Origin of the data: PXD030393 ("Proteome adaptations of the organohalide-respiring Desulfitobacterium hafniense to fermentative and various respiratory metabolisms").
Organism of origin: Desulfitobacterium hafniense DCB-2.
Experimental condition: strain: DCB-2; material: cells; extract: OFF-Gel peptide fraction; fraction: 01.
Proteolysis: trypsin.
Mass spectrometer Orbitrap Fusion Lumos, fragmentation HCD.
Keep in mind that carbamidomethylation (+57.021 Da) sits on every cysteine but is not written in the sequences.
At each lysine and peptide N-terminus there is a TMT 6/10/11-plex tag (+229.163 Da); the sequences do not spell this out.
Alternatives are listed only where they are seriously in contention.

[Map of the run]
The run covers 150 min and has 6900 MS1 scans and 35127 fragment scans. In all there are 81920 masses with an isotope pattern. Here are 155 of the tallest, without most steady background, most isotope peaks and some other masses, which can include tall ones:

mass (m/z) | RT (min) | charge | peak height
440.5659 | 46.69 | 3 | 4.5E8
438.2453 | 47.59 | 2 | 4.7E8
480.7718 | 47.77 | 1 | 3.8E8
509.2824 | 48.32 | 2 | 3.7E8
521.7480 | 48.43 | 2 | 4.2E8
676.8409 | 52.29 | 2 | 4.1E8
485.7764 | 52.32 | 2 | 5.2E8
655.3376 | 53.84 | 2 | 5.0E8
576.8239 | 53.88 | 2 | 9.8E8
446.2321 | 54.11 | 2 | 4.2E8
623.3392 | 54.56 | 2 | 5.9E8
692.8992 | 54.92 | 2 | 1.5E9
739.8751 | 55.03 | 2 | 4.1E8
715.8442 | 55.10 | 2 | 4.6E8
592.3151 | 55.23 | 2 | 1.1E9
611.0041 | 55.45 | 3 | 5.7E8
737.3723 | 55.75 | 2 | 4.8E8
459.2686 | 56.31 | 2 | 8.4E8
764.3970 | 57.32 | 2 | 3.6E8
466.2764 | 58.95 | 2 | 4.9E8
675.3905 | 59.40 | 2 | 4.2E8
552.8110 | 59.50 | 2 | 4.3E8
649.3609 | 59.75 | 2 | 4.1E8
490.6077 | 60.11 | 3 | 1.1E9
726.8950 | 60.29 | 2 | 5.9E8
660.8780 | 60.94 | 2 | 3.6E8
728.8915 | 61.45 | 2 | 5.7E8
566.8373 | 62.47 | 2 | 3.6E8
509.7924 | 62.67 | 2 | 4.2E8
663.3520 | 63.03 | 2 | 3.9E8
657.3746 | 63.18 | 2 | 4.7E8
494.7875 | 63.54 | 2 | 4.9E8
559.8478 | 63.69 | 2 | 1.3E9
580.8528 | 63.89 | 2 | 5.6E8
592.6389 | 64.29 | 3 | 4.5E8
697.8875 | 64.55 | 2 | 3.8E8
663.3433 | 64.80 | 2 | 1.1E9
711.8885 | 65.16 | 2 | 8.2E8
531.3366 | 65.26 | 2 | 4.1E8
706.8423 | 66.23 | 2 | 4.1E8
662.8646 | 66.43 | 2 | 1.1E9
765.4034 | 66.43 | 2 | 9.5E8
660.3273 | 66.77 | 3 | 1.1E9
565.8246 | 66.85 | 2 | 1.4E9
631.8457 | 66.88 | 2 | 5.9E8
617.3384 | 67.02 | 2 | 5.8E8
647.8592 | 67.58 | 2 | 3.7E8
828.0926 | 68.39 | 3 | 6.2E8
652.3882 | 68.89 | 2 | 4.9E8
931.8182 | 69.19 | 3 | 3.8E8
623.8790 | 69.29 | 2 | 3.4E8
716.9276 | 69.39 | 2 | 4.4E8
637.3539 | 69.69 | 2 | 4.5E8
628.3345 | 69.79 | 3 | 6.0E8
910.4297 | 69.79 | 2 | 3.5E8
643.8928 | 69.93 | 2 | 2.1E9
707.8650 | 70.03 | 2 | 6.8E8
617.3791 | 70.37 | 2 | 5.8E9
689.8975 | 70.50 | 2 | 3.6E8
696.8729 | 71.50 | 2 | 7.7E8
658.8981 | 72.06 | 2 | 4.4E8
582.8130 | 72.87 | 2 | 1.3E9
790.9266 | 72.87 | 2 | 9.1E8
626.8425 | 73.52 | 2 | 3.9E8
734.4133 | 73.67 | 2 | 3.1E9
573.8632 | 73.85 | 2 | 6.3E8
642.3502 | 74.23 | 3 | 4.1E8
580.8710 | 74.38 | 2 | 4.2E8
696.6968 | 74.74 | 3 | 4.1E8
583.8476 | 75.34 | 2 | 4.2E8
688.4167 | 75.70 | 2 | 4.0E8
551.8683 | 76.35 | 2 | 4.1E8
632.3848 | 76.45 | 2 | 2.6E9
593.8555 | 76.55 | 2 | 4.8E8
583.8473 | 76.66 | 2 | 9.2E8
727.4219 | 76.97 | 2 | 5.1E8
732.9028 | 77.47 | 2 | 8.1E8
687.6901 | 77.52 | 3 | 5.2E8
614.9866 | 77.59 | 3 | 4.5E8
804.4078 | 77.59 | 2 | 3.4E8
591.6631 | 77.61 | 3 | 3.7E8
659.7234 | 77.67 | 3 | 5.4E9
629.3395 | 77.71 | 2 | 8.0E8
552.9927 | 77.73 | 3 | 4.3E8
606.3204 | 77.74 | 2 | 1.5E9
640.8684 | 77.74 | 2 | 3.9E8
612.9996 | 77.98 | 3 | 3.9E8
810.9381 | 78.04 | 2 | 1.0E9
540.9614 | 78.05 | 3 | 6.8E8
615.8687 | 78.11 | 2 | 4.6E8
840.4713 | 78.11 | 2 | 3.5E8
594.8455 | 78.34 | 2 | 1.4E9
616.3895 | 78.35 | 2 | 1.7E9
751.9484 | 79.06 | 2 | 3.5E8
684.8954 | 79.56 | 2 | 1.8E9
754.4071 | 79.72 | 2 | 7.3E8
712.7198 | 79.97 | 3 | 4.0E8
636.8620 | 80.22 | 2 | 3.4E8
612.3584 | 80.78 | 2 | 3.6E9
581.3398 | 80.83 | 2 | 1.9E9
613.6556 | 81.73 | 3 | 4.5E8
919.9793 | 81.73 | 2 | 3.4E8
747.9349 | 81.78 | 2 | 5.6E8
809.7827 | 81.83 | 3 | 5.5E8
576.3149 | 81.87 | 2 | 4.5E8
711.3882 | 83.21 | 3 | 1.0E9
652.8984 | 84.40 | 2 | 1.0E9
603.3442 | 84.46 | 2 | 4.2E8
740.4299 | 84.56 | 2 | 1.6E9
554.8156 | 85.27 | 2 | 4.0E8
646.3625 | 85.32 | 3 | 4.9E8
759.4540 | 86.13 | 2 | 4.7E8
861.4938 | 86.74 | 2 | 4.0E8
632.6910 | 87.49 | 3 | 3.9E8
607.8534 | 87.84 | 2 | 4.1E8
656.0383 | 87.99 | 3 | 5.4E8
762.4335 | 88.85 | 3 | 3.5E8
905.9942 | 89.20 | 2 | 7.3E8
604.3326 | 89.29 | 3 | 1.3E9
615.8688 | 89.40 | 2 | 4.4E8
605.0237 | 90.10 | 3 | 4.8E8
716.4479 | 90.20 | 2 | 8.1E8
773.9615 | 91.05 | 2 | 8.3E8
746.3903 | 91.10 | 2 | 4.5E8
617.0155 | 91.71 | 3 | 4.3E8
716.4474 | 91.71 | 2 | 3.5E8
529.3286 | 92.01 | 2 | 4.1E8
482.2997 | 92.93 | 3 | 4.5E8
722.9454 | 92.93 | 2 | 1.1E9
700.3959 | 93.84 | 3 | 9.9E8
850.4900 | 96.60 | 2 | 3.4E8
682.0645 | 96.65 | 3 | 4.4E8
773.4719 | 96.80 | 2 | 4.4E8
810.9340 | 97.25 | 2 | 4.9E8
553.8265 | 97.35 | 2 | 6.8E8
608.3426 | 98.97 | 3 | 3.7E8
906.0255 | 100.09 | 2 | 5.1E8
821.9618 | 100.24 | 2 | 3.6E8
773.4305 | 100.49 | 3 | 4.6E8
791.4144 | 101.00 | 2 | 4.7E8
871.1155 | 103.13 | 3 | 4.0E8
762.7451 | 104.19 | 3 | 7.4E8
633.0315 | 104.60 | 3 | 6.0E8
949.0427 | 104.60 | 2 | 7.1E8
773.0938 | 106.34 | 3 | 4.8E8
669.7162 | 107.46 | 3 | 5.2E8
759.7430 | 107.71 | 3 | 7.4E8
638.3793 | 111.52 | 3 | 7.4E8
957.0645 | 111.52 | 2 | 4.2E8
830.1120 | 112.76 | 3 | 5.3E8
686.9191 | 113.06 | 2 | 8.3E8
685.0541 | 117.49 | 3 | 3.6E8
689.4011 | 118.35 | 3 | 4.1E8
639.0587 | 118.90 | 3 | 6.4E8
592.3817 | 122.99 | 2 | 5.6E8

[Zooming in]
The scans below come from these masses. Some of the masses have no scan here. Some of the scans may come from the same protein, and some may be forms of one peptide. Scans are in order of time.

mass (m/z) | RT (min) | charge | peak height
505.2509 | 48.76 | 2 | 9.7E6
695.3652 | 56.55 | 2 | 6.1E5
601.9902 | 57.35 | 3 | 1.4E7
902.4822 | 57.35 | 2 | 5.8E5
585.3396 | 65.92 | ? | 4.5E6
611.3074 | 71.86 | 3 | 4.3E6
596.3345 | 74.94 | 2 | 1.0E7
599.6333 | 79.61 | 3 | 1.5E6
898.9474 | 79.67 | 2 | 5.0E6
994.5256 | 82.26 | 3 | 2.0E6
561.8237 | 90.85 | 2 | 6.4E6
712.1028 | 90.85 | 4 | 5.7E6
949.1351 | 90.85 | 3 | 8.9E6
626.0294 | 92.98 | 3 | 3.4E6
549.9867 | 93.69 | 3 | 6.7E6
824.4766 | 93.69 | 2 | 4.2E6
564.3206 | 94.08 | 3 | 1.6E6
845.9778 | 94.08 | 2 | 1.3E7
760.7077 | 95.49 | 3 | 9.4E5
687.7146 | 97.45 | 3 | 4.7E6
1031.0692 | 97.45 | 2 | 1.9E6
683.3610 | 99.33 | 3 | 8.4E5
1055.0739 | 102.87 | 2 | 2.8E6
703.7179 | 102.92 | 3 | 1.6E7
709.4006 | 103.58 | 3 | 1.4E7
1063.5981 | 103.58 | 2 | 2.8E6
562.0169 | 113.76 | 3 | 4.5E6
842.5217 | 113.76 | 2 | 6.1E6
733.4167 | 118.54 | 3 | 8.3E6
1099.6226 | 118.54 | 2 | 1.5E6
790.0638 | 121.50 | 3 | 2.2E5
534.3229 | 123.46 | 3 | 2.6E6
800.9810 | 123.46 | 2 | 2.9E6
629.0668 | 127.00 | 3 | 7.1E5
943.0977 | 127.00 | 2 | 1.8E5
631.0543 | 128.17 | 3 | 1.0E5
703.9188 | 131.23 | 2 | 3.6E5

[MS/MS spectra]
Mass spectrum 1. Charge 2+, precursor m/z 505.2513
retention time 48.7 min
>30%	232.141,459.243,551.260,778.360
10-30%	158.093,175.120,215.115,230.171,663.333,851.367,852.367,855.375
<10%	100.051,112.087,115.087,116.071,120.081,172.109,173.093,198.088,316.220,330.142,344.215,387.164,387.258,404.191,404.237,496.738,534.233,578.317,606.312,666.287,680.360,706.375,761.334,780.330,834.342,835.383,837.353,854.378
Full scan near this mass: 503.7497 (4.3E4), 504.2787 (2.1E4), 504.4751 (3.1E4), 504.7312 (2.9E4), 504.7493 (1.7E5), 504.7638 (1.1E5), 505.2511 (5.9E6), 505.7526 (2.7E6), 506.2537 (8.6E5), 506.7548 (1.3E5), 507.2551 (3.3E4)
Proposed peptides:
- NDFGDGR, 99%
From: Ferric uptake regulator, Fur family (Dhaf_2982, B8FYT2)
Fragment matches:
175.120	y1
232.141	y2
404.191	y4
551.260	y5
666.287	y6
344.215	b1
459.243	b2
606.312	b3
663.333	b4
778.360	b5
835.383	b6
158.093	y1-NH3
215.115	y2-NH3
330.142	y3-NH3
387.164	y4-NH3
534.233	y5-NH3
761.334	b5-NH3
316.220	a1
578.317	a3
496.738	prec-NH3(2+)
112.087	R-NH3 immonium
120.081	F immonium
230.171	tag ion

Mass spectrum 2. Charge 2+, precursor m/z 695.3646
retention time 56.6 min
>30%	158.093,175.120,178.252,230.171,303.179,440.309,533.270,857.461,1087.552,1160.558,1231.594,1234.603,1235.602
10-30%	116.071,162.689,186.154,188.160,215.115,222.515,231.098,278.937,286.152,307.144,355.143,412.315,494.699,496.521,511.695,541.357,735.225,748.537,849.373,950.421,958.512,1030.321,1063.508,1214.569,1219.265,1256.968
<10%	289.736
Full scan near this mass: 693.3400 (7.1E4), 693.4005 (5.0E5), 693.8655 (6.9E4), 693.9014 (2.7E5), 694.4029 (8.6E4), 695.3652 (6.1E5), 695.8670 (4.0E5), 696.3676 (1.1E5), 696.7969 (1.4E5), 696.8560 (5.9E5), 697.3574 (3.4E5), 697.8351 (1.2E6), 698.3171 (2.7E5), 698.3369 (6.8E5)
Proposed peptides:
- PLTSNDTEAGR, 99%
From: OmpA/MotB domain protein (Dhaf_4200, B8FTW5)
Fragment matches:
175.120	y1
303.179	y3
533.270	y5
849.373	y8
950.421	y9
1063.508	y10
440.309	b2
541.357	b3
857.461	b6
958.512	b7
1087.552	b8
158.093	y1-NH3
215.115	y2-NH3
286.152	y3-NH3
412.315	a2
231.098	int TE
230.171	tag ion

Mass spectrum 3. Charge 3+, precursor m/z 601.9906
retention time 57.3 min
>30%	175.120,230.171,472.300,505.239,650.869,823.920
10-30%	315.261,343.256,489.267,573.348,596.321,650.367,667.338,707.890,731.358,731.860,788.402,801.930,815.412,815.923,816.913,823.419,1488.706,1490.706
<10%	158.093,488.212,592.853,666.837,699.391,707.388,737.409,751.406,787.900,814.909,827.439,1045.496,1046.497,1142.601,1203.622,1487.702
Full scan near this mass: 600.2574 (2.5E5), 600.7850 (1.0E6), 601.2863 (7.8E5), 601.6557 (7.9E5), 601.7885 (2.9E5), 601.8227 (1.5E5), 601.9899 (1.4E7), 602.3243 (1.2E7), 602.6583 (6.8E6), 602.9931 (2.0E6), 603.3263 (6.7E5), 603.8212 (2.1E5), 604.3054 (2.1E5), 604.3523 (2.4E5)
Proposed peptides:
- IEEPEKDNSER, 99%
From: OmpA/MotB domain protein (Dhaf_4200, B8FTW5)
Fragment matches:
175.120	y1
505.239	y4
489.267	y6(2+)
1203.622	y8
666.837	y9(2+)
731.358	y10(2+)
343.256	b1
472.300	b2
827.439	b5
592.853	b6(2+)
650.367	b7(2+)
707.388	b8(2+)
158.093	y1-NH3
488.212	y4-NH3
315.261	a1
573.348	a3
596.321	prec-NH3(3+)
699.391	int PEKD
230.171	tag ion
650.869	b7(2+) iso1
667.338	y9(2+) iso1
707.890	b8(2+) iso1

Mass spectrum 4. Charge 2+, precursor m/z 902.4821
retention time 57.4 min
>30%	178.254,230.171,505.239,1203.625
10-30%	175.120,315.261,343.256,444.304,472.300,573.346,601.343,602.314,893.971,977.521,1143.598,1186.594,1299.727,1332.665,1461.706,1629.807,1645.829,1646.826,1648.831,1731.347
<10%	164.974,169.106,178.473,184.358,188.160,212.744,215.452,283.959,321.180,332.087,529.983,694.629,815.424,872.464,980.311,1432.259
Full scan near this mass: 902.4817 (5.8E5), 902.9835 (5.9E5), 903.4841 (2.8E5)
Same neutral mass as scan 3, at another charge and at about the same time. Recurring here: that scan's b1, b2, y1, y4 and y8.
Proposed peptides:
- IEEPEKDNSER, 99%
From: OmpA/MotB domain protein (Dhaf_4200, B8FTW5)
Fragment matches:
175.120	y1
505.239	y4
977.521	y6
1203.625	y8
602.314	y8(2+)
1332.665	y9
1461.706	y10
343.256	b1
472.300	b2
601.343	b3
1299.727	b7
815.424	b10(2+)
1186.594	y8-NH3
315.261	a1
444.304	a2
573.346	a3
893.971	prec-NH3(2+)
230.171	tag ion

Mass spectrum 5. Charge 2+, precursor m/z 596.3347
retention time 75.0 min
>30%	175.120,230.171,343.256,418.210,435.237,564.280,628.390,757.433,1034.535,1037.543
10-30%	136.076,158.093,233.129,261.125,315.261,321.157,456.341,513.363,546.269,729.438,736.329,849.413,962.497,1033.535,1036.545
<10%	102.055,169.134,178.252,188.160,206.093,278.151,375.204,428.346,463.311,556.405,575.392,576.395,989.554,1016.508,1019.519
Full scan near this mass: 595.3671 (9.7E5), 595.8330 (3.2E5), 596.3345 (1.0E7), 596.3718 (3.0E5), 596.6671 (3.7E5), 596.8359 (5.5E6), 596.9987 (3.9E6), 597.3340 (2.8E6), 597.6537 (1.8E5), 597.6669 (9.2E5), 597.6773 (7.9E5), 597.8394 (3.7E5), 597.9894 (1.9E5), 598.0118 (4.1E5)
Proposed peptides:
- LIGDEPYR, 99%
From: Aminotransferase (Dhaf_2311, B8FTA8)
Fragment matches:
175.120	y1
435.237	y3
564.280	y4
736.329	y6
849.413	y7
343.256	b1
456.341	b2
513.363	b3
628.390	b4
757.433	b5
158.093	y1-NH3
321.157	y2-NH3
418.210	y3-NH3
546.269	y4-H2O
315.261	a1
428.346	a2
729.438	a5
233.129	int PY-CO
261.125	int PY
102.055	E immonium
136.076	Y immonium
230.171	tag ion

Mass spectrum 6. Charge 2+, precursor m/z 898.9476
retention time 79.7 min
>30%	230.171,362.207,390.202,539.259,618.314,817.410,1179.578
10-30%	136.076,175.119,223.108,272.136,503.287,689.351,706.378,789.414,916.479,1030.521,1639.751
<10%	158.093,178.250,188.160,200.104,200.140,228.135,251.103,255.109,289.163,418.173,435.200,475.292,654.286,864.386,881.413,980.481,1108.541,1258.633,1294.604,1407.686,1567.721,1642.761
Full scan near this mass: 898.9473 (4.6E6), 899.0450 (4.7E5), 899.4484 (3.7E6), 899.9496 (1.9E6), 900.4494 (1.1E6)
Proposed peptides:
- CLDAQVNLDSYNR, 99%
From: Aminotransferase (Dhaf_2311, B8FTA8)
Fragment matches:
175.119	y1
289.163	y2
539.259	y4
654.286	y5
881.413	y7
980.481	y8
1108.541	y9
1179.578	y10
1294.604	y11
1407.686	y12
390.202	b1
503.287	b2
618.314	b3
689.351	b4
817.410	b5
916.479	b6
1030.521	b7
1258.633	b9
158.093	y1-NH3
272.136	y2-NH3
435.200	y3-NH3
864.386	y7-NH3
362.207	a1
475.292	a2
789.414	a5
200.104	int AQ
200.140	int QV-CO
223.108	int SY-CO
228.135	int QV
251.103	int SY
136.076	Y immonium
230.171	tag ion

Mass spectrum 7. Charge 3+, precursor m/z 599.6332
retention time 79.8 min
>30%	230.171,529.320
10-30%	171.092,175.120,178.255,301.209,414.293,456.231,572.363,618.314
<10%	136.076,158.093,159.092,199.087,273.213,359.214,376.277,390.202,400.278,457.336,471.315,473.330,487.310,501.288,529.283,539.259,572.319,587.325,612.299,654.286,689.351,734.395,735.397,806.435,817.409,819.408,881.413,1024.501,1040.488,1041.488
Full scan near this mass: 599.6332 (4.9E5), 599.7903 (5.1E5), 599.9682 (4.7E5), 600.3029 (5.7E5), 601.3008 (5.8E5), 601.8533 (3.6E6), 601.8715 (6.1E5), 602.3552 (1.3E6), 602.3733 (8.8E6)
Same neutral mass as scan 6, in a different charge state and at about the same time. Shared peaks include that scan's b1, b3, b4, b5, y1, y4, y5 and y7.
Proposed peptides:
- CLDAQVNLDSYNR, 99%
From: Aminotransferase (Dhaf_2311, B8FTA8)
Fragment matches:
175.120	y1
539.259	y4
654.286	y5
881.413	y7
390.202	b1
618.314	b3
689.351	b4
817.409	b5
158.093	y1-NH3
136.076	Y immonium
230.171	tag ion

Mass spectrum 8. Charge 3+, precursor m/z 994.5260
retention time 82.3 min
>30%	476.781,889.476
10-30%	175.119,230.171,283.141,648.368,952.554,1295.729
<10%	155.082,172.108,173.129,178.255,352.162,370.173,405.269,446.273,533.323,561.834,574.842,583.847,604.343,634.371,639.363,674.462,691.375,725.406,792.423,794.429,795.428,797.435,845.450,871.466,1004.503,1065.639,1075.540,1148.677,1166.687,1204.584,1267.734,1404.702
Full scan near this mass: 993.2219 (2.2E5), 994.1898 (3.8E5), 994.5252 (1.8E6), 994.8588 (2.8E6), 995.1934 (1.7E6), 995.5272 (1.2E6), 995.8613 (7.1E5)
Proposed peptides:
- SKYDLTEPGQSLEADPTSGTSALR, 99%
From: OmpA/MotB domain protein (Dhaf_4200, B8FTW5)
Fragment matches:
175.119	y1
446.273	y4
604.343	y6
691.375	y7
792.423	y8
889.476	y9
1004.503	y10
1075.540	y11
1204.584	y12
1404.702	y14
674.462	b2
952.554	b4
476.781	b4(2+)
1065.639	b5
533.323	b5(2+)
1166.687	b6
583.847	b6(2+)
1295.729	b7
648.368	b7(2+)
725.406	b9(2+)
871.466	y9-H2O
1148.677	b6-H2O
574.842	b6-H2O(2+)
639.363	b7-H2O(2+)
1267.734	a7
155.082	int PG
283.141	int PGQ
370.173	int PGQS
230.171	tag ion

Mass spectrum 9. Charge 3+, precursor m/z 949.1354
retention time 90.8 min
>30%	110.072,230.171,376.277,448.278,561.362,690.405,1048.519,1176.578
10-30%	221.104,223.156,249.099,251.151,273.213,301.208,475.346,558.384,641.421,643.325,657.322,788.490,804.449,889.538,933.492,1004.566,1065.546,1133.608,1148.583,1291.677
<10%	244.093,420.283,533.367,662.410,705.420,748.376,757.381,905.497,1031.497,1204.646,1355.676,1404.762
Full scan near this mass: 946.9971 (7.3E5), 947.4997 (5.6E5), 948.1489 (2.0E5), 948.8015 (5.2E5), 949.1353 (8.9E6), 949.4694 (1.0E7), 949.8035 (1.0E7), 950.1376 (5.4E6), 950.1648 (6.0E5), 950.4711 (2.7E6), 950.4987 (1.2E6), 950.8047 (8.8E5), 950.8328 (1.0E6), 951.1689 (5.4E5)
Proposed peptides:
- AFLENEDQHLSAEDTFM[+15.9949]M[+15.9949]VK, 99%
From: Ferric uptake regulator, Fur family (Dhaf_2982, B8FYT2)
Fragment matches:
376.277	y1
475.346	y2
301.208	b1
448.278	b2
561.362	b3
690.405	b4
804.449	b5
933.492	b6
1048.519	b7
1176.578	b8
657.322	b9(2+)
757.381	b11(2+)
558.384	y3-CH4SO
705.420	y4-CH4SO
1355.676	y10-CH4SO
1031.497	b7-NH3
748.376	b11-H2O(2+)
273.213	a1
420.283	a2
533.367	a3
662.410	a4
905.497	a6
1148.583	a8
223.156	int HL-CO
244.093	int EN
251.151	int HL
110.072	H immonium
230.171	tag ion

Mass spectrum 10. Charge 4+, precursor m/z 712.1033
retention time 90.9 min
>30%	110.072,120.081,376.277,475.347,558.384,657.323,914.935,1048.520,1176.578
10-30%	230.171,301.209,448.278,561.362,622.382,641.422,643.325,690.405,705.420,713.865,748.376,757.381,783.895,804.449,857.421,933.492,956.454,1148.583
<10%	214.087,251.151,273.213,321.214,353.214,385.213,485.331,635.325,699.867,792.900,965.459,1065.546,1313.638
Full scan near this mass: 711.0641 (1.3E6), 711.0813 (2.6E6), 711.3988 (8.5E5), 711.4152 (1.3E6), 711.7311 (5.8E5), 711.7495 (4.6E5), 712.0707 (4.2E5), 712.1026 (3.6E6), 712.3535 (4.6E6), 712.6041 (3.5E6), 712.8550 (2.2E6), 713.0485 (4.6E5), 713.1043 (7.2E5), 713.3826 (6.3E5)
The same neutral mass as scan 9, in a different charge state and at about the same time. Shared peaks include scan 9's b5, b6, b7, b8, b9(2+), b11(2+), y1 and y2.
Proposed peptides:
- AFLENEDQHLSAEDTFM[+15.9949]M[+15.9949]VK, 99%
From: Ferric uptake regulator, Fur family (Dhaf_2982, B8FYT2)
Fragment matches:
376.277	y1
475.347	y2
622.382	y3
385.213	y4(2+)
301.209	b1
448.278	b2
561.362	b3
690.405	b4
804.449	b5
933.492	b6
1048.520	b7
1176.578	b8
1313.638	b9
657.323	b9(2+)
713.865	b10(2+)
757.381	b11(2+)
792.900	b12(2+)
857.421	b13(2+)
914.935	b14(2+)
965.459	b15(2+)
558.384	y3-CH4SO
705.420	y4-CH4SO
353.214	y4-CH4SO(2+)
748.376	b11-H2O(2+)
783.895	b12-H2O(2+)
956.454	b15-H2O(2+)
273.213	a1
1148.583	a8
251.151	int HL
110.072	H immonium
120.081	F immonium
230.171	tag ion

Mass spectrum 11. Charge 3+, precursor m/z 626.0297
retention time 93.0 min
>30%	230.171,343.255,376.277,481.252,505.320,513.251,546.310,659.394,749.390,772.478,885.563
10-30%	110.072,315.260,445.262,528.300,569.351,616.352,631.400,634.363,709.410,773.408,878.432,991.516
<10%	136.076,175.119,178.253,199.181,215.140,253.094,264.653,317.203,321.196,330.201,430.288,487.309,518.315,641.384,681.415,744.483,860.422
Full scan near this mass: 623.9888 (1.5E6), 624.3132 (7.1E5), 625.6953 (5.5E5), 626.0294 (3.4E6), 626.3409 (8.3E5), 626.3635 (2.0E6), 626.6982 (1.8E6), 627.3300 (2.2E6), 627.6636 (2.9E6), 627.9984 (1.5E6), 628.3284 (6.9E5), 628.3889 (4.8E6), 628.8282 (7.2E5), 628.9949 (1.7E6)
Proposed peptides:
- SQTILIIEDEEK, 99%
From: Stage 0 sporulation protein A homolog (Dhaf_2231, B8FSQ3)
Fragment matches:
376.277	y1
505.320	y2
634.363	y3
749.390	y4
878.432	y5
991.516	y6
317.203	b1
445.262	b2
546.310	b3
659.394	b4
772.478	b5
885.563	b6
487.309	y2-H2O
616.352	y3-H2O
860.422	y5-H2O
528.300	b3-H2O
641.384	b4-H2O
518.315	a3
631.400	a4
744.483	a5
215.140	int TI
230.171	tag ion

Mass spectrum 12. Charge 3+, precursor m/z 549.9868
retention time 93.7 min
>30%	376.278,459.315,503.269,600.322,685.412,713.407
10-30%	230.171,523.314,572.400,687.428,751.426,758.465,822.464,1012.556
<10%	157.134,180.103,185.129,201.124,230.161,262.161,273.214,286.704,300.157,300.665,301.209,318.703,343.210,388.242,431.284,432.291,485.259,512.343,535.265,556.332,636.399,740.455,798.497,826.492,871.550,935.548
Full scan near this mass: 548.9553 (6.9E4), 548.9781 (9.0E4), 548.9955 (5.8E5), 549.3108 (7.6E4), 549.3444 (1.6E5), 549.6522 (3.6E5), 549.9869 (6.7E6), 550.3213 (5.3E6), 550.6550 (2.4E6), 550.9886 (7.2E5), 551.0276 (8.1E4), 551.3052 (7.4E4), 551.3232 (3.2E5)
Proposed peptides:
- ASDPIIADLM[+15.9949]K, 99%
From: Methionine import ATP-binding protein MetN (metN, Q24QI5)
Fragment matches:
376.278	y1
523.314	y2
262.161	y2(2+)
636.399	y3
318.703	y3(2+)
751.426	y4
822.464	y5
935.548	y6
301.209	b1
388.242	b2
503.269	b3
600.322	b4
713.407	b5
826.492	b6
1012.556	b8
459.315	y2-CH4SO
230.161	y2-CH4SO(2+)
572.400	y3-CH4SO
286.704	y3-CH4SO(2+)
687.428	y4-CH4SO
758.465	y5-CH4SO
871.550	y6-CH4SO
485.259	b3-H2O
273.214	a1
685.412	a5
798.497	a6
157.134	int IA-CO
185.129	int IA
300.157	int IAD
230.171	tag ion

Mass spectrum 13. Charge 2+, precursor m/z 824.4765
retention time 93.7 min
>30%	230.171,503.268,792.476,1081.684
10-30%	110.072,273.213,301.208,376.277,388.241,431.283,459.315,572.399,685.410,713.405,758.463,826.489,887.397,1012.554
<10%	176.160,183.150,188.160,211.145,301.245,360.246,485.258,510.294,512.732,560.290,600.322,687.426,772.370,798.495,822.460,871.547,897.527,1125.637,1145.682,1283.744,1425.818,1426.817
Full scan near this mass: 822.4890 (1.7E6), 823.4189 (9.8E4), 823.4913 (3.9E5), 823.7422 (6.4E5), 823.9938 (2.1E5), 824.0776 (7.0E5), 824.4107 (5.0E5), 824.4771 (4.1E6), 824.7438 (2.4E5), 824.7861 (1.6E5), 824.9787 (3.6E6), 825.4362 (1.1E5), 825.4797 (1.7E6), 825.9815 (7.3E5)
The same neutral mass as scan 12, in a different charge state and at about the same time. Recurring here: scan 12's b2, b3, b4, b5, b6, b8, y1 and y5.
Proposed peptides:
- ASDPIIADLM[+15.9949]K, 99%
From: Methionine import ATP-binding protein MetN (metN, Q24QI5)
Fragment matches:
376.277	y1
822.460	y5
1145.682	y8
301.208	b1
388.241	b2
503.268	b3
600.322	b4
713.405	b5
826.489	b6
897.527	b7
1012.554	b8
1125.637	b9
459.315	y2-CH4SO
572.399	y3-CH4SO
687.426	y4-CH4SO
758.463	y5-CH4SO
871.547	y6-CH4SO
1081.684	y8-CH4SO
1283.744	y10-CH4SO
485.258	b3-H2O
273.213	a1
360.246	a2
685.410	a5
798.495	a6
792.476	prec-CH4SO(2+)
183.150	int PI-CO
211.145	int PI
510.294	int PIIAD
230.171	tag ion

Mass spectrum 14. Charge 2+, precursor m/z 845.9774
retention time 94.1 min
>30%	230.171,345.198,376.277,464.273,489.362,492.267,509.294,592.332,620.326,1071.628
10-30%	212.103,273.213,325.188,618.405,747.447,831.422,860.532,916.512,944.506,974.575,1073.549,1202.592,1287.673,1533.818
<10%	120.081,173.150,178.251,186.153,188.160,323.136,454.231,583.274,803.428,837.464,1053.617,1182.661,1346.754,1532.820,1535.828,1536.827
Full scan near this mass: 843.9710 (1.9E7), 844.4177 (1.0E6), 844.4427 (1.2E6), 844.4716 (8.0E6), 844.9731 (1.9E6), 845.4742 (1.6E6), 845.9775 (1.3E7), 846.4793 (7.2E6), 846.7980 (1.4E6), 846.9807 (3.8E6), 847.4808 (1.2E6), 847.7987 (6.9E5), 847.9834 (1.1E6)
Proposed peptides:
- DFQPNLEELK, 99%
From: Aminotransferase (Dhaf_2311, B8FTA8)
Fragment matches:
376.277	y1
489.362	y2
618.405	y3
747.447	y4
860.532	y5
974.575	y6
1071.628	y7
1346.754	y9
345.198	b1
492.267	b2
620.326	b3
831.422	b5
944.506	b6
1073.549	b7
1202.592	b8
1053.617	y7-H2O
1182.661	y8-NH3
464.273	a2
592.332	a3
803.428	a5
916.512	a6
837.464	prec-NH3(2+)
212.103	int PN
325.188	int PNL
454.231	int PNLE
583.274	int PNLEE
120.081	F immonium
230.171	tag ion

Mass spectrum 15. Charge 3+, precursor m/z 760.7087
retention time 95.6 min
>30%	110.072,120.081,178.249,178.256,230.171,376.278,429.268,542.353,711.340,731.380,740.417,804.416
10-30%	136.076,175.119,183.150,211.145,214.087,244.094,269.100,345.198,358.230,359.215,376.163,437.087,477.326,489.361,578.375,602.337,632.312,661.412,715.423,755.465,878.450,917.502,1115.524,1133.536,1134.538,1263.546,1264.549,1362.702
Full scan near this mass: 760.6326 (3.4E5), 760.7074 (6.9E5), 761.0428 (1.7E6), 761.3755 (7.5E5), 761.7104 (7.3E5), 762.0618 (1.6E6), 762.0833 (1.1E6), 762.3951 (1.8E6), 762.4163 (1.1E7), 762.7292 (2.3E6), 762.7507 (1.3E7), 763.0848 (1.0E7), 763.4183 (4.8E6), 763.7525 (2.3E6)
Proposed peptides:
- QAIM[+15.9949]DILNEENSTTVHGY, 90%
From: Aminotransferase (Dhaf_2311, B8FTA8)
Fragment matches:
376.163	y3
358.230	b1
429.268	b2
542.353	b3
804.416	b5
917.502	b6
740.417	b5-CH4SO
110.072	H immonium
136.076	Y immonium
230.171	tag ion

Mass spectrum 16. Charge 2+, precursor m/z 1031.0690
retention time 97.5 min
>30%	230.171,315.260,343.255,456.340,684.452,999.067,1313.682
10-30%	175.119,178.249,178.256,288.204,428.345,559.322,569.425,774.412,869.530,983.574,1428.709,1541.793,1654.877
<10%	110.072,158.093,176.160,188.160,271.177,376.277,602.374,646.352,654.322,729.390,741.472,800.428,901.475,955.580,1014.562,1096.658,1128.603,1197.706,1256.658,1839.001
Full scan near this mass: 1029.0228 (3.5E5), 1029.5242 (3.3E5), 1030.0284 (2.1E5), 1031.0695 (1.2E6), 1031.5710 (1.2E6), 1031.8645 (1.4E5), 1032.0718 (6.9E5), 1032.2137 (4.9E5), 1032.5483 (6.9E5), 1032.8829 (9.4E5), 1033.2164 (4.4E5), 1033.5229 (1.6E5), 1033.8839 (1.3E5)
Proposed peptides:
- IIIDGQNLTAM[+15.9949]SAAELR, 99%
From: a variant or close relative of Methionine import ATP-binding protein MetN (metN, Q24QI5)
Fragment matches:
175.119	y1
288.204	y2
559.322	y5
646.352	y6
343.255	b1
456.340	b2
569.425	b3
684.452	b4
741.472	b5
869.530	b6
983.574	b7
1096.658	b8
1197.706	b9
158.093	y1-NH3
271.177	y2-NH3
729.390	y7-CH4SO
800.428	y8-CH4SO
901.475	y9-CH4SO
1014.562	y10-CH4SO
1128.603	y11-CH4SO
1256.658	y12-CH4SO
1313.682	y13-CH4SO
1428.709	y14-CH4SO
1541.793	y15-CH4SO
1654.877	y16-CH4SO
315.260	a1
428.345	a2
955.580	a7
999.067	prec-CH4SO(2+)
230.171	tag ion

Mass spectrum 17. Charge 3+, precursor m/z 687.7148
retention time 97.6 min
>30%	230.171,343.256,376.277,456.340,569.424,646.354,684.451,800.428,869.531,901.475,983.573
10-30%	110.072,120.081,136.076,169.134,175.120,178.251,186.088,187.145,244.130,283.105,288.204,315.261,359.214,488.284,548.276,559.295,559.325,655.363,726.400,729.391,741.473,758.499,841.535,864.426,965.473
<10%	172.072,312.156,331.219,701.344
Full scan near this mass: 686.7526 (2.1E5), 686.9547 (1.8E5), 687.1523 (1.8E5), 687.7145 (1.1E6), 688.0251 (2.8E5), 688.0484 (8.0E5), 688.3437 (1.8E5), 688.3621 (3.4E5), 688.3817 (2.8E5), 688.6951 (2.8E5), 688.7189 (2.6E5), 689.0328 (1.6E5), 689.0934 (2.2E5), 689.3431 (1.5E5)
The same neutral mass as scan 16, in a different charge state and at about the same time. Shared peaks include scan 16's b4, b5, b6, b7, y1, y2, y5 and y6.
Proposed peptides:
- IIIDGQNLTAM[+15.9949]SAAELR, 99%
From: a variant or close relative of Methionine import ATP-binding protein MetN (metN, Q24QI5)
Fragment matches:
175.120	y1
288.204	y2
488.284	y4
559.325	y5
646.354	y6
864.426	y8
965.473	y9
343.256	b1
456.340	b2
569.424	b3
684.451	b4
741.473	b5
869.531	b6
983.573	b7
729.391	y7-CH4SO
800.428	y8-CH4SO
901.475	y9-CH4SO
315.261	a1
841.535	a6
186.088	int GQ
230.171	tag ion

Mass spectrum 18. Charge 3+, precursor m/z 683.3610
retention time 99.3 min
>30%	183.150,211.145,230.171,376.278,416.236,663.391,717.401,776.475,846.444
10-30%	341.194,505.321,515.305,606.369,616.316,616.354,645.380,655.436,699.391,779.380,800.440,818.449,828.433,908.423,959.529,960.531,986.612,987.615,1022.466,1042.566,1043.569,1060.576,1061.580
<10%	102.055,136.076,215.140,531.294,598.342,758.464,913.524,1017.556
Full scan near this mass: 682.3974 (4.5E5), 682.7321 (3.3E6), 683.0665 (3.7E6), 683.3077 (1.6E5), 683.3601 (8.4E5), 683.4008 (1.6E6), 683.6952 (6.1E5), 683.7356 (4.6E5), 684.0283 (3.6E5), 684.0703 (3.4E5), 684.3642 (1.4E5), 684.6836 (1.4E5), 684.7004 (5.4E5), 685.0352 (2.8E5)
Proposed peptides:
- EAADYENLIAAANIANR, 90%
From: Aminotransferase (Dhaf_2311, B8FTA8)
Fragment matches:
800.440	y8
913.524	y9
616.316	b4
779.380	b5
908.423	b6
1022.466	b7
102.055	E immonium
136.076	Y immonium
230.171	tag ion

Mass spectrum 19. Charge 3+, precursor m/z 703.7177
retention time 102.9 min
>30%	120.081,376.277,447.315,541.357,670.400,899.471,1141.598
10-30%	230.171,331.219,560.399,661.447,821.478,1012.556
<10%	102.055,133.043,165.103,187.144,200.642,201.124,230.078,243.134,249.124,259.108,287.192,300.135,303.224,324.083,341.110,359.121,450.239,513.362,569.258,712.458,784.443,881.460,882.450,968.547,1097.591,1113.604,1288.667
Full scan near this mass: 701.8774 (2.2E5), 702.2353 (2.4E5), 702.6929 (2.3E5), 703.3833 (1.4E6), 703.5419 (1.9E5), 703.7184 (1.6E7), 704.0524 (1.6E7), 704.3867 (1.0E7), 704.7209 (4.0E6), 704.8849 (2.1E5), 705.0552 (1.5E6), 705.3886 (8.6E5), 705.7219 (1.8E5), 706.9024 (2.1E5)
Proposed peptides:
- TPLENDLEFCTLAK, 99%
From: Aminotransferase (Dhaf_2311, B8FTA8)
Fragment matches:
376.277	y1
447.315	y2
560.399	y3
661.447	y4
821.478	y5
968.547	y6
1097.591	y7
331.219	b1
541.357	b3
670.400	b4
784.443	b5
899.471	b6
1012.556	b7
1141.598	b8
1288.667	b9
881.460	b6-H2O
882.450	b6-NH3
303.224	a1
513.362	a3
1113.604	a8
230.078	int ND
243.134	int LE
341.110	int END-H2O
359.121	int END
569.258	int PLEND
102.055	E immonium
120.081	F immonium
133.043	C(cam) immonium
230.171	tag ion

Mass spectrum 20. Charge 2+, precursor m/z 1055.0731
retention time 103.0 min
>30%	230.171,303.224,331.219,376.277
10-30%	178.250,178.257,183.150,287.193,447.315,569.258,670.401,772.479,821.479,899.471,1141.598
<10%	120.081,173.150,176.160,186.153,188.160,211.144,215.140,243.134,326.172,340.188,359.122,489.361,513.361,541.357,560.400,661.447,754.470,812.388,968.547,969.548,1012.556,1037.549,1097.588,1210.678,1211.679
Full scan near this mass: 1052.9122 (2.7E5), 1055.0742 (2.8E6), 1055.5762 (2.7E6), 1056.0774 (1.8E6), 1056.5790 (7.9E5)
The same neutral mass as scan 19, in a different charge state and at about the same time. Shared peaks include that scan's b8, y1, y2, y3, y4, y5, y6 and y7.
Proposed peptides:
- TPLENDLEFCTLAK, 99%
From: Aminotransferase (Dhaf_2311, B8FTA8)
Fragment matches:
376.277	y1
447.315	y2
560.400	y3
661.447	y4
821.479	y5
968.547	y6
1097.588	y7
1210.678	y8
331.219	b1
541.357	b3
670.401	b4
899.471	b6
1012.556	b7
1141.598	b8
303.224	a1
513.361	a3
183.150	int PL-CO
211.144	int PL
215.140	int TL
243.134	int LE
340.188	int PLE
359.122	int END
569.258	int PLEND
120.081	F immonium
230.171	tag ion
969.548	y6 iso1

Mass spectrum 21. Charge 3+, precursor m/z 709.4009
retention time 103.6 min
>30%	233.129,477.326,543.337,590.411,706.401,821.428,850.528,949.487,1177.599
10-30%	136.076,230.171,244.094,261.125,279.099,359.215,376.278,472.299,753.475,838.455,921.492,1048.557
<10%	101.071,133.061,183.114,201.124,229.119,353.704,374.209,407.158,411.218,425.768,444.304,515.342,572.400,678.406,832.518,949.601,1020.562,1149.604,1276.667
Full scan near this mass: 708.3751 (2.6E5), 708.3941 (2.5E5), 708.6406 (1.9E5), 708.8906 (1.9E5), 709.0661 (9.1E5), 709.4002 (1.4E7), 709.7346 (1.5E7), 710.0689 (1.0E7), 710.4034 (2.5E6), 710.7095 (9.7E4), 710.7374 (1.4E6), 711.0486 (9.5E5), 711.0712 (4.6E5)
Proposed peptides:
- ELAYDQVEVPYLTK, 99%
From: Aminotransferase (Dhaf_2311, B8FTA8)
Fragment matches:
376.278	y1
477.326	y2
590.411	y3
753.475	y4
850.528	y5
425.768	y5(2+)
949.601	y6
359.215	b1
472.299	b2
543.337	b3
706.401	b4
821.428	b5
949.487	b6
1048.557	b7
1177.599	b8
1276.667	b9
572.400	y3-H2O
832.518	y5-H2O
444.304	a2
515.342	a3
678.406	a4
921.492	a6
1020.562	a7
1149.604	a8
201.124	int VE-CO
229.119	int VE
233.129	int PY-CO
244.094	int DQ
261.125	int PY
279.099	int YD
374.209	int PYL
407.158	int YDQ
101.071	Q immonium
136.076	Y immonium
230.171	tag ion

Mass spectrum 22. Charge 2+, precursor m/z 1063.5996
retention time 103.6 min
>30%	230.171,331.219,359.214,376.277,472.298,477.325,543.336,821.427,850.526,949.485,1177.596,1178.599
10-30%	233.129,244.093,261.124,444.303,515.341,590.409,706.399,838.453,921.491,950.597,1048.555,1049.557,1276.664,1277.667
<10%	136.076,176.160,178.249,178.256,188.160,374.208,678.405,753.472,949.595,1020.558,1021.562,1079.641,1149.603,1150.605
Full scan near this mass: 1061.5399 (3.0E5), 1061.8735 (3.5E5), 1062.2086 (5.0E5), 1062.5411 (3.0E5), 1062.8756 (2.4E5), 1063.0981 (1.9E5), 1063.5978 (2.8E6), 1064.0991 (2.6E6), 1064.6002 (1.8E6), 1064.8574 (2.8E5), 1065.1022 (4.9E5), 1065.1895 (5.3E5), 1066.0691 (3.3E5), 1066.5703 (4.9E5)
The same neutral mass as scan 21, at another charge and at about the same time. Shared peaks include that scan's b8, b9, y1, y2, y3, y4, y5 and y6.
Proposed peptides:
- ELAYDQVEVPYLTK, 99%
From: Aminotransferase (Dhaf_2311, B8FTA8)
Fragment matches:
376.277	y1
477.325	y2
590.409	y3
753.472	y4
850.526	y5
949.595	y6
359.214	b1
472.298	b2
543.336	b3
706.399	b4
821.427	b5
949.485	b6
1048.555	b7
1177.596	b8
1276.664	b9
331.219	a1
444.303	a2
515.341	a3
678.405	a4
921.491	a6
1020.558	a7
1149.603	a8
233.129	int PY-CO
244.093	int DQ
261.124	int PY
374.208	int PYL
136.076	Y immonium
230.171	tag ion
1021.562	a7 iso1
1049.557	b7 iso1
1150.605	a8 iso1
1178.599	b8 iso1
1277.667	b9 iso1

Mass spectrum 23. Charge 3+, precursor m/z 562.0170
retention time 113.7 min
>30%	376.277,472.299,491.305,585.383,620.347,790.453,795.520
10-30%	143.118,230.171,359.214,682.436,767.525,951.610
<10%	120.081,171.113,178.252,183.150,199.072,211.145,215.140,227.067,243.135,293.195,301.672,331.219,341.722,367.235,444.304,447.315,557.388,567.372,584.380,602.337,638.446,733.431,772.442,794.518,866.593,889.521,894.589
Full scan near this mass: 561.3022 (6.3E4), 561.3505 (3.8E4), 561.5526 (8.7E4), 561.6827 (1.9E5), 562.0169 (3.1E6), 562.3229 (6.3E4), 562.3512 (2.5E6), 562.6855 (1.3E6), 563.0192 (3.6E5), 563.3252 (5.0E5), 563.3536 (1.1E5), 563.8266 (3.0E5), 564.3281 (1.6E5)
Proposed peptides:
- ELLPLVGLEDK, 99%
From: Methionine import ATP-binding protein MetN (metN, Q24QI5)
Fragment matches:
376.277	y1
491.305	y2
620.347	y3
733.431	y4
790.453	y5
889.521	y6
359.214	b1
472.299	b2
585.383	b3
682.436	b4
795.520	b5
894.589	b6
951.610	b7
602.337	y3-H2O
301.672	y3-H2O(2+)
772.442	y5-H2O
567.372	b3-H2O
331.219	a1
444.304	a2
557.388	a3
767.525	a5
866.593	a6
143.118	int GL-CO
171.113	int GL
183.150	int LP-CO
211.145	int LP
215.140	int LE-CO
243.135	int LE
367.235	int PLVG
230.171	tag ion

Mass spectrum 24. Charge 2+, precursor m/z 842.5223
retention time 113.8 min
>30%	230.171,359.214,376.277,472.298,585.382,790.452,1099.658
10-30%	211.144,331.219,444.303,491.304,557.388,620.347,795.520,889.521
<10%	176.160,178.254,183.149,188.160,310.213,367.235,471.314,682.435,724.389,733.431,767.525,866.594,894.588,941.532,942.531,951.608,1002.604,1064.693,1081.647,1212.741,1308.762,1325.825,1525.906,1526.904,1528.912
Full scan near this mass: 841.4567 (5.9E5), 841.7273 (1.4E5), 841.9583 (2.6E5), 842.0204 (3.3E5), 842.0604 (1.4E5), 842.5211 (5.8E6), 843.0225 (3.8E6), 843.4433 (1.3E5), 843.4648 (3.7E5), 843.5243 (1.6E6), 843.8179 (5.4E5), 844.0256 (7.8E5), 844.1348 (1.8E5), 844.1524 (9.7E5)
Same neutral mass as scan 23, in a different charge state and at about the same time. The peaks in common include that scan's b6, b7, y1, y2, y3, y4, y5 and y6.
Proposed peptides:
- ELLPLVGLEDK, 99%
From: Methionine import ATP-binding protein MetN (metN, Q24QI5)
Fragment matches:
376.277	y1
491.304	y2
620.347	y3
733.431	y4
790.452	y5
889.521	y6
1002.604	y7
1099.658	y8
1212.741	y9
1325.825	y10
359.214	b1
472.298	b2
585.382	b3
682.435	b4
795.520	b5
894.588	b6
951.608	b7
1064.693	b8
1308.762	b10
1081.647	y8-H2O
331.219	a1
444.303	a2
557.388	a3
767.525	a5
866.594	a6
183.149	int LP-CO
211.144	int LP
310.213	int PLV
367.235	int PLVG
230.171	tag ion

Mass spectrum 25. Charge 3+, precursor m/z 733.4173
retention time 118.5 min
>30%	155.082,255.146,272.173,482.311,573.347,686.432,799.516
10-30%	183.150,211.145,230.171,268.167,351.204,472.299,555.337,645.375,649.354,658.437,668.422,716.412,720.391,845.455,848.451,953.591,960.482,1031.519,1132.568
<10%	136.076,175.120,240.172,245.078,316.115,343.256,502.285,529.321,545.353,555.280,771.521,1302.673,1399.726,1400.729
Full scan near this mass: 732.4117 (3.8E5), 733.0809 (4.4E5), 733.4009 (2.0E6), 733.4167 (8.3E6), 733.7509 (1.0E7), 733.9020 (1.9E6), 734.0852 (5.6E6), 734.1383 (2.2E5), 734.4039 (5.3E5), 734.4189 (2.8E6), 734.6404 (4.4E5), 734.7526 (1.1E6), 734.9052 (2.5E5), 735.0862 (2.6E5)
Proposed peptides:
- LETILPGLTADEAYPIPR, 99%
From: Ferredoxin (Dhaf_3403, B8FPI9)
Fragment matches:
175.120	y1
272.173	y2
482.311	y4
645.375	y5
716.412	y6
845.455	y7
960.482	y8
1031.519	y9
1132.568	y10
1302.673	y12
1399.726	y13
343.256	b1
472.299	b2
573.347	b3
686.432	b4
799.516	b5
953.591	b7
255.146	y2-NH3
555.337	b3-H2O
668.422	b4-H2O
545.353	a3
658.437	a4
771.521	a5
155.082	int PG
183.150	int LP-CO
211.145	int LP
245.078	int DE
268.167	int LPG
316.115	int ADE
555.280	int PGLTAD
136.076	Y immonium
230.171	tag ion
1400.729	y13 iso1

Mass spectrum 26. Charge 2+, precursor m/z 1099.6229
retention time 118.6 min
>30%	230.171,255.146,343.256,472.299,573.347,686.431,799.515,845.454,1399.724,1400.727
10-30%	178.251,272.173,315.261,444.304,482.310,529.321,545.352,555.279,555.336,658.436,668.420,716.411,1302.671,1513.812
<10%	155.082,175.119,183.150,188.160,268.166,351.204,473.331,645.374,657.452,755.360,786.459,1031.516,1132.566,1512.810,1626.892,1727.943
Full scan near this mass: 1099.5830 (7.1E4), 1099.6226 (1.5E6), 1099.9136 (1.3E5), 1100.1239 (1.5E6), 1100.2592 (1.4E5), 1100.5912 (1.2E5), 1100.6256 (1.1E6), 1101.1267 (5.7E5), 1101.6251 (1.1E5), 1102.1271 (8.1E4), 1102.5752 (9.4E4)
The same neutral mass as scan 25, at another charge and at about the same time. Recurring here: that scan's y4, y5, y6, y7, y9, y10, y12 and y13.
Proposed peptides:
- LETILPGLTADEAYPIPR, 99%
From: Ferredoxin (Dhaf_3403, B8FPI9)
Fragment matches:
175.119	y1
272.173	y2
482.310	y4
645.374	y5
716.411	y6
845.454	y7
1031.516	y9
1132.566	y10
1302.671	y12
1399.724	y13
1512.810	y14
343.256	b1
472.299	b2
573.347	b3
686.431	b4
799.515	b5
255.146	y2-NH3
555.336	b3-H2O
668.420	b4-H2O
315.261	a1
444.304	a2
545.352	a3
658.436	a4
155.082	int PG
268.166	int LPG
555.279	int PGLTAD
230.171	tag ion

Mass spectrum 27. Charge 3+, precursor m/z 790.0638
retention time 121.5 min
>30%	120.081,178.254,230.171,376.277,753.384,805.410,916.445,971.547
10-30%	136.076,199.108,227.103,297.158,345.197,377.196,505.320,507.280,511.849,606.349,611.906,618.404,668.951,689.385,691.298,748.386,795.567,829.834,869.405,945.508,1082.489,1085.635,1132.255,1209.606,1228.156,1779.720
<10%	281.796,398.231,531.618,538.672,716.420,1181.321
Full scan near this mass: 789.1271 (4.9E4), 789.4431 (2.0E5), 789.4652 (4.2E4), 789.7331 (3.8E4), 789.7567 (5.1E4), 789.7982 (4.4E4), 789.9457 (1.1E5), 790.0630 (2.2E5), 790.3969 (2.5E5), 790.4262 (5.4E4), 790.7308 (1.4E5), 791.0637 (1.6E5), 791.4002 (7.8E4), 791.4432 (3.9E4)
Proposed peptides:
- NYVM[+15.9949]YLEDIIGCM[+15.9949]EK, 95%
From: DUF86 domain-containing protein (Dhaf_1804, B8FQF9)
Fragment matches:
376.277	y1
505.320	y2
869.405	y5
507.280	b2
606.349	b3
753.384	b4
916.445	b5
748.386	y4-CH4SO
805.410	y5-CH4SO
689.385	b4-CH4SO
1209.606	b8-CH4SO
136.076	Y immonium
230.171	tag ion

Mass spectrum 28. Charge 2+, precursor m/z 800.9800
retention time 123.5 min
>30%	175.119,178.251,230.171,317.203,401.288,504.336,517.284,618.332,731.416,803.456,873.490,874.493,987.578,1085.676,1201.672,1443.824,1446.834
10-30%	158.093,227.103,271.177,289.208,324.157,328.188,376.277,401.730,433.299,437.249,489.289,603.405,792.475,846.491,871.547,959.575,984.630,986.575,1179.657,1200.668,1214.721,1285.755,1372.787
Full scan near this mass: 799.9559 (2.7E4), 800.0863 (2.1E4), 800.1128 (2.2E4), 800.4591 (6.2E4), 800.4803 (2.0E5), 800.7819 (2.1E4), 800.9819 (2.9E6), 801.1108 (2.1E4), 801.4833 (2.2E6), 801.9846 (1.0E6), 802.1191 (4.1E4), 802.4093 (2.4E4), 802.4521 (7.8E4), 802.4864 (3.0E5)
Proposed peptides:
- SAETIAALVDILR, 99%
From: Aminotransferase (Dhaf_2311, B8FTA8)
Fragment matches:
175.119	y1
401.288	y3
317.203	b1
517.284	b3
618.332	b4
731.416	b5
873.490	b7
986.575	b8
1200.668	b10
158.093	y1-NH3
271.177	y2-NH3
289.208	a1
489.289	a3
328.188	int LVD
230.171	tag ion

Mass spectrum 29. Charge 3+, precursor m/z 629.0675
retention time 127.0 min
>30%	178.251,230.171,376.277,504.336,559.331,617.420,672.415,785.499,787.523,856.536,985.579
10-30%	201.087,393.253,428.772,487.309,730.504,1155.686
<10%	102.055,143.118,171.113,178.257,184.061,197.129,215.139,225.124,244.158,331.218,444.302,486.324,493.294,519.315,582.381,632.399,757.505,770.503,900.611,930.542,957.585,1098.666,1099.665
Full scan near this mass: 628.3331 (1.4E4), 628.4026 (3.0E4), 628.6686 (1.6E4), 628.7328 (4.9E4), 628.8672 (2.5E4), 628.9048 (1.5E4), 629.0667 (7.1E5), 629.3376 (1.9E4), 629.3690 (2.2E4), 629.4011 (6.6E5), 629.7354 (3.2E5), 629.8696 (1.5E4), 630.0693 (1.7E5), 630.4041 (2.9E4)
Proposed peptides:
- TLDLLAELGILQK, 99%
From: Ferric uptake regulator, Fur family (Dhaf_2982, B8FYT2)
Fragment matches:
376.277	y1
504.336	y2
617.420	y3
730.504	y4
787.523	y5
900.611	y6
331.218	b1
444.302	b2
559.331	b3
672.415	b4
785.499	b5
856.536	b6
985.579	b7
1098.666	b8
1155.686	b9
486.324	y2-H2O
487.309	y2-NH3
244.158	y2-NH3(2+)
770.503	y5-NH3
757.505	a5
957.585	a7
143.118	int LG-CO
171.113	int LG
201.087	int AE
102.055	E immonium
230.171	tag ion
1099.665	b8 iso1

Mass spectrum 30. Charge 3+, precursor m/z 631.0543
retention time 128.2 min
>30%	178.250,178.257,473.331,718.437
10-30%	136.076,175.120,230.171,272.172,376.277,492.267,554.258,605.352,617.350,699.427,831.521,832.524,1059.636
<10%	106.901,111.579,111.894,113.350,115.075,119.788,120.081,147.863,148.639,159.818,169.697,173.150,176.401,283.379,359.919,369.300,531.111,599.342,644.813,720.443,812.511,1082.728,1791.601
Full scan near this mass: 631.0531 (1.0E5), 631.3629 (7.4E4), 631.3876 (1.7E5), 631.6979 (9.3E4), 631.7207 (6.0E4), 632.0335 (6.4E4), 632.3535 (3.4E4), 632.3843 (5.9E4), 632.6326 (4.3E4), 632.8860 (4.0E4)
Proposed peptides:
- FDLILLDVM[+15.9949]LPK, 95%
From: Stage 0 sporulation protein A homolog (Dhaf_2231, B8FSQ3)
Fragment matches:
376.277	y1
473.331	y2
832.524	y5
492.267	b2
605.352	b3
718.437	b4
831.521	b5
1059.636	b7
120.081	F immonium
230.171	tag ion

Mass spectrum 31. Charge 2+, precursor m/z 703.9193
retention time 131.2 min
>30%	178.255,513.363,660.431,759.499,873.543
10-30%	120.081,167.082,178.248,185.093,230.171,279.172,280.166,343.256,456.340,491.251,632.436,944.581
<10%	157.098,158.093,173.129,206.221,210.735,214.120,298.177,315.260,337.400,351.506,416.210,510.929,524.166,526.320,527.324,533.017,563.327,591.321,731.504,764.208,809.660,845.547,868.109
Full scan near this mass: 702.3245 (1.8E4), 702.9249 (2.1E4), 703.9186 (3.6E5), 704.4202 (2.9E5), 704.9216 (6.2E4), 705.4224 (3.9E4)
Proposed peptides:
- ILGFVNAPSLF, 99%
From: Aminotransferase (Dhaf_2311, B8FTA8)
Fragment matches:
279.172	y2
343.256	b1
456.340	b2
513.363	b3
660.431	b4
759.499	b5
873.543	b6
944.581	b7
315.260	a1
632.436	a4
731.504	a5
845.547	a6
157.098	int PS-CO
167.082	int PS-H2O
185.093	int PS
214.120	int VN
280.166	int PSL-H2O
298.177	int PSL
120.081	F immonium
230.171	tag ion

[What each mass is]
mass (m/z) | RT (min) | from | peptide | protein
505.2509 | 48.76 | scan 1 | NDFGDGR | Ferric uptake regulator, Fur family (B8FYT2)
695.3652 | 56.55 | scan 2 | PLTSNDTEAGR | OmpA/MotB domain protein (B8FTW5)
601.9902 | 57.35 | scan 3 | IEEPEKDNSER | OmpA/MotB domain protein (B8FTW5)
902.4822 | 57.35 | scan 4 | IEEPEKDNSER | OmpA/MotB domain protein (B8FTW5)
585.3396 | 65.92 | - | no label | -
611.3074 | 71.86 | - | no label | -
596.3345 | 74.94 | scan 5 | LIGDEPYR | Aminotransferase (B8FTA8)
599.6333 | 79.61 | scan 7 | CLDAQVNLDSYNR | Aminotransferase (B8FTA8)
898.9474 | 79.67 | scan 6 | CLDAQVNLDSYNR | Aminotransferase (B8FTA8)
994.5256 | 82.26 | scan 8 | SKYDLTEPGQSLEADPTSGTSALR | OmpA/MotB domain protein (B8FTW5)
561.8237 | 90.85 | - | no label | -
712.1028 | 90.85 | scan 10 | AFLENEDQHLSAEDTFM[+15.9949]M[+15.9949]VK | Ferric uptake regulator, Fur family (B8FYT2)
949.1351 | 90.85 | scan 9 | AFLENEDQHLSAEDTFM[+15.9949]M[+15.9949]VK | Ferric uptake regulator, Fur family (B8FYT2)
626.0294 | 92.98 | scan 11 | SQTILIIEDEEK | Stage 0 sporulation protein A homolog (B8FSQ3)
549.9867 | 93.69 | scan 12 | ASDPIIADLM[+15.9949]K | metN
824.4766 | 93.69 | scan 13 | ASDPIIADLM[+15.9949]K | metN
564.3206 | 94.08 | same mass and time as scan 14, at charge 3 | DFQPNLEELK | Aminotransferase (B8FTA8)
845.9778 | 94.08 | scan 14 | DFQPNLEELK | Aminotransferase (B8FTA8)
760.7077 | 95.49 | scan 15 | QAIM[+15.9949]DILNEENSTTVHGY | Aminotransferase (B8FTA8)
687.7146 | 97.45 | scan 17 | IIIDGQNLTAM[+15.9949]SAAELR | a variant or close relative of metN
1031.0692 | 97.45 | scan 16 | IIIDGQNLTAM[+15.9949]SAAELR | a variant or close relative of metN
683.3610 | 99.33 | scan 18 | EAADYENLIAAANIANR | Aminotransferase (B8FTA8)
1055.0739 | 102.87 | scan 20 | TPLENDLEFCTLAK | Aminotransferase (B8FTA8)
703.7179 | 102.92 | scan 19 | TPLENDLEFCTLAK | Aminotransferase (B8FTA8)
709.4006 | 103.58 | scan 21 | ELAYDQVEVPYLTK | Aminotransferase (B8FTA8)
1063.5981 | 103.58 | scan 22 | ELAYDQVEVPYLTK | Aminotransferase (B8FTA8)
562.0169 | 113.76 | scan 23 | ELLPLVGLEDK | metN
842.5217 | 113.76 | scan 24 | ELLPLVGLEDK | metN
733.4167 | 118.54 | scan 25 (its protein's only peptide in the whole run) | LETILPGLTADEAYPIPR | Ferredoxin (B8FPI9) (rests on one peptide)
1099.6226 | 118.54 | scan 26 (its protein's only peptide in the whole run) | LETILPGLTADEAYPIPR | Ferredoxin (B8FPI9) (rests on one peptide)
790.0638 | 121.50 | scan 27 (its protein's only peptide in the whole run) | NYVM[+15.9949]YLEDIIGCM[+15.9949]EK | DUF86 domain-containing protein (B8FQF9) (rests on one peptide)
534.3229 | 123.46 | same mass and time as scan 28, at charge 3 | SAETIAALVDILR | Aminotransferase (B8FTA8)
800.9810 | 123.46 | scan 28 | SAETIAALVDILR | Aminotransferase (B8FTA8)
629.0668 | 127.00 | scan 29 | TLDLLAELGILQK | Ferric uptake regulator, Fur family (B8FYT2)
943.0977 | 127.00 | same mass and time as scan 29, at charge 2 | TLDLLAELGILQK | Ferric uptake regulator, Fur family (B8FYT2)
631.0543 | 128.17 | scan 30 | FDLILLDVM[+15.9949]LPK | Stage 0 sporulation protein A homolog (B8FSQ3)
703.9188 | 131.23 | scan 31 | ILGFVNAPSLF | Aminotransferase (B8FTA8)

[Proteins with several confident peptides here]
- Scans 1, 9, 10 and 29: 3 peptides of Ferric uptake regulator, Fur family (Dhaf_2982, B8FYT2). These scans cover residues 36-55 and 69-88 of its 154 residues.
- Scans 2, 3, 4 and 8: 3 peptides of OmpA/MotB domain protein (Dhaf_4200, B8FTW5). These scans cover residues 6-16, 229-239 and 252-275 of its 275 residues.
- Scans 5, 6, 7, 14, 15, 18, 19, 20, 21, 22, 28 and 31: 9 peptides of Aminotransferase (Dhaf_2311, B8FTA8). These scans cover residues 53-70, 154-163, 187-199, 211-232, 262-289, 296-308 and 337-350 of its 398 residues.
- Scans 11 and 30: 2 peptides of Stage 0 sporulation protein A homolog (Dhaf_2231, B8FSQ3). These scans cover residues 2-13 and 47-58 of its 226 residues.
- Scans 12, 13, 16, 17, 23 and 24: 3 peptides of Methionine import ATP-binding protein MetN (metN, Q24QI5) or of its close relatives.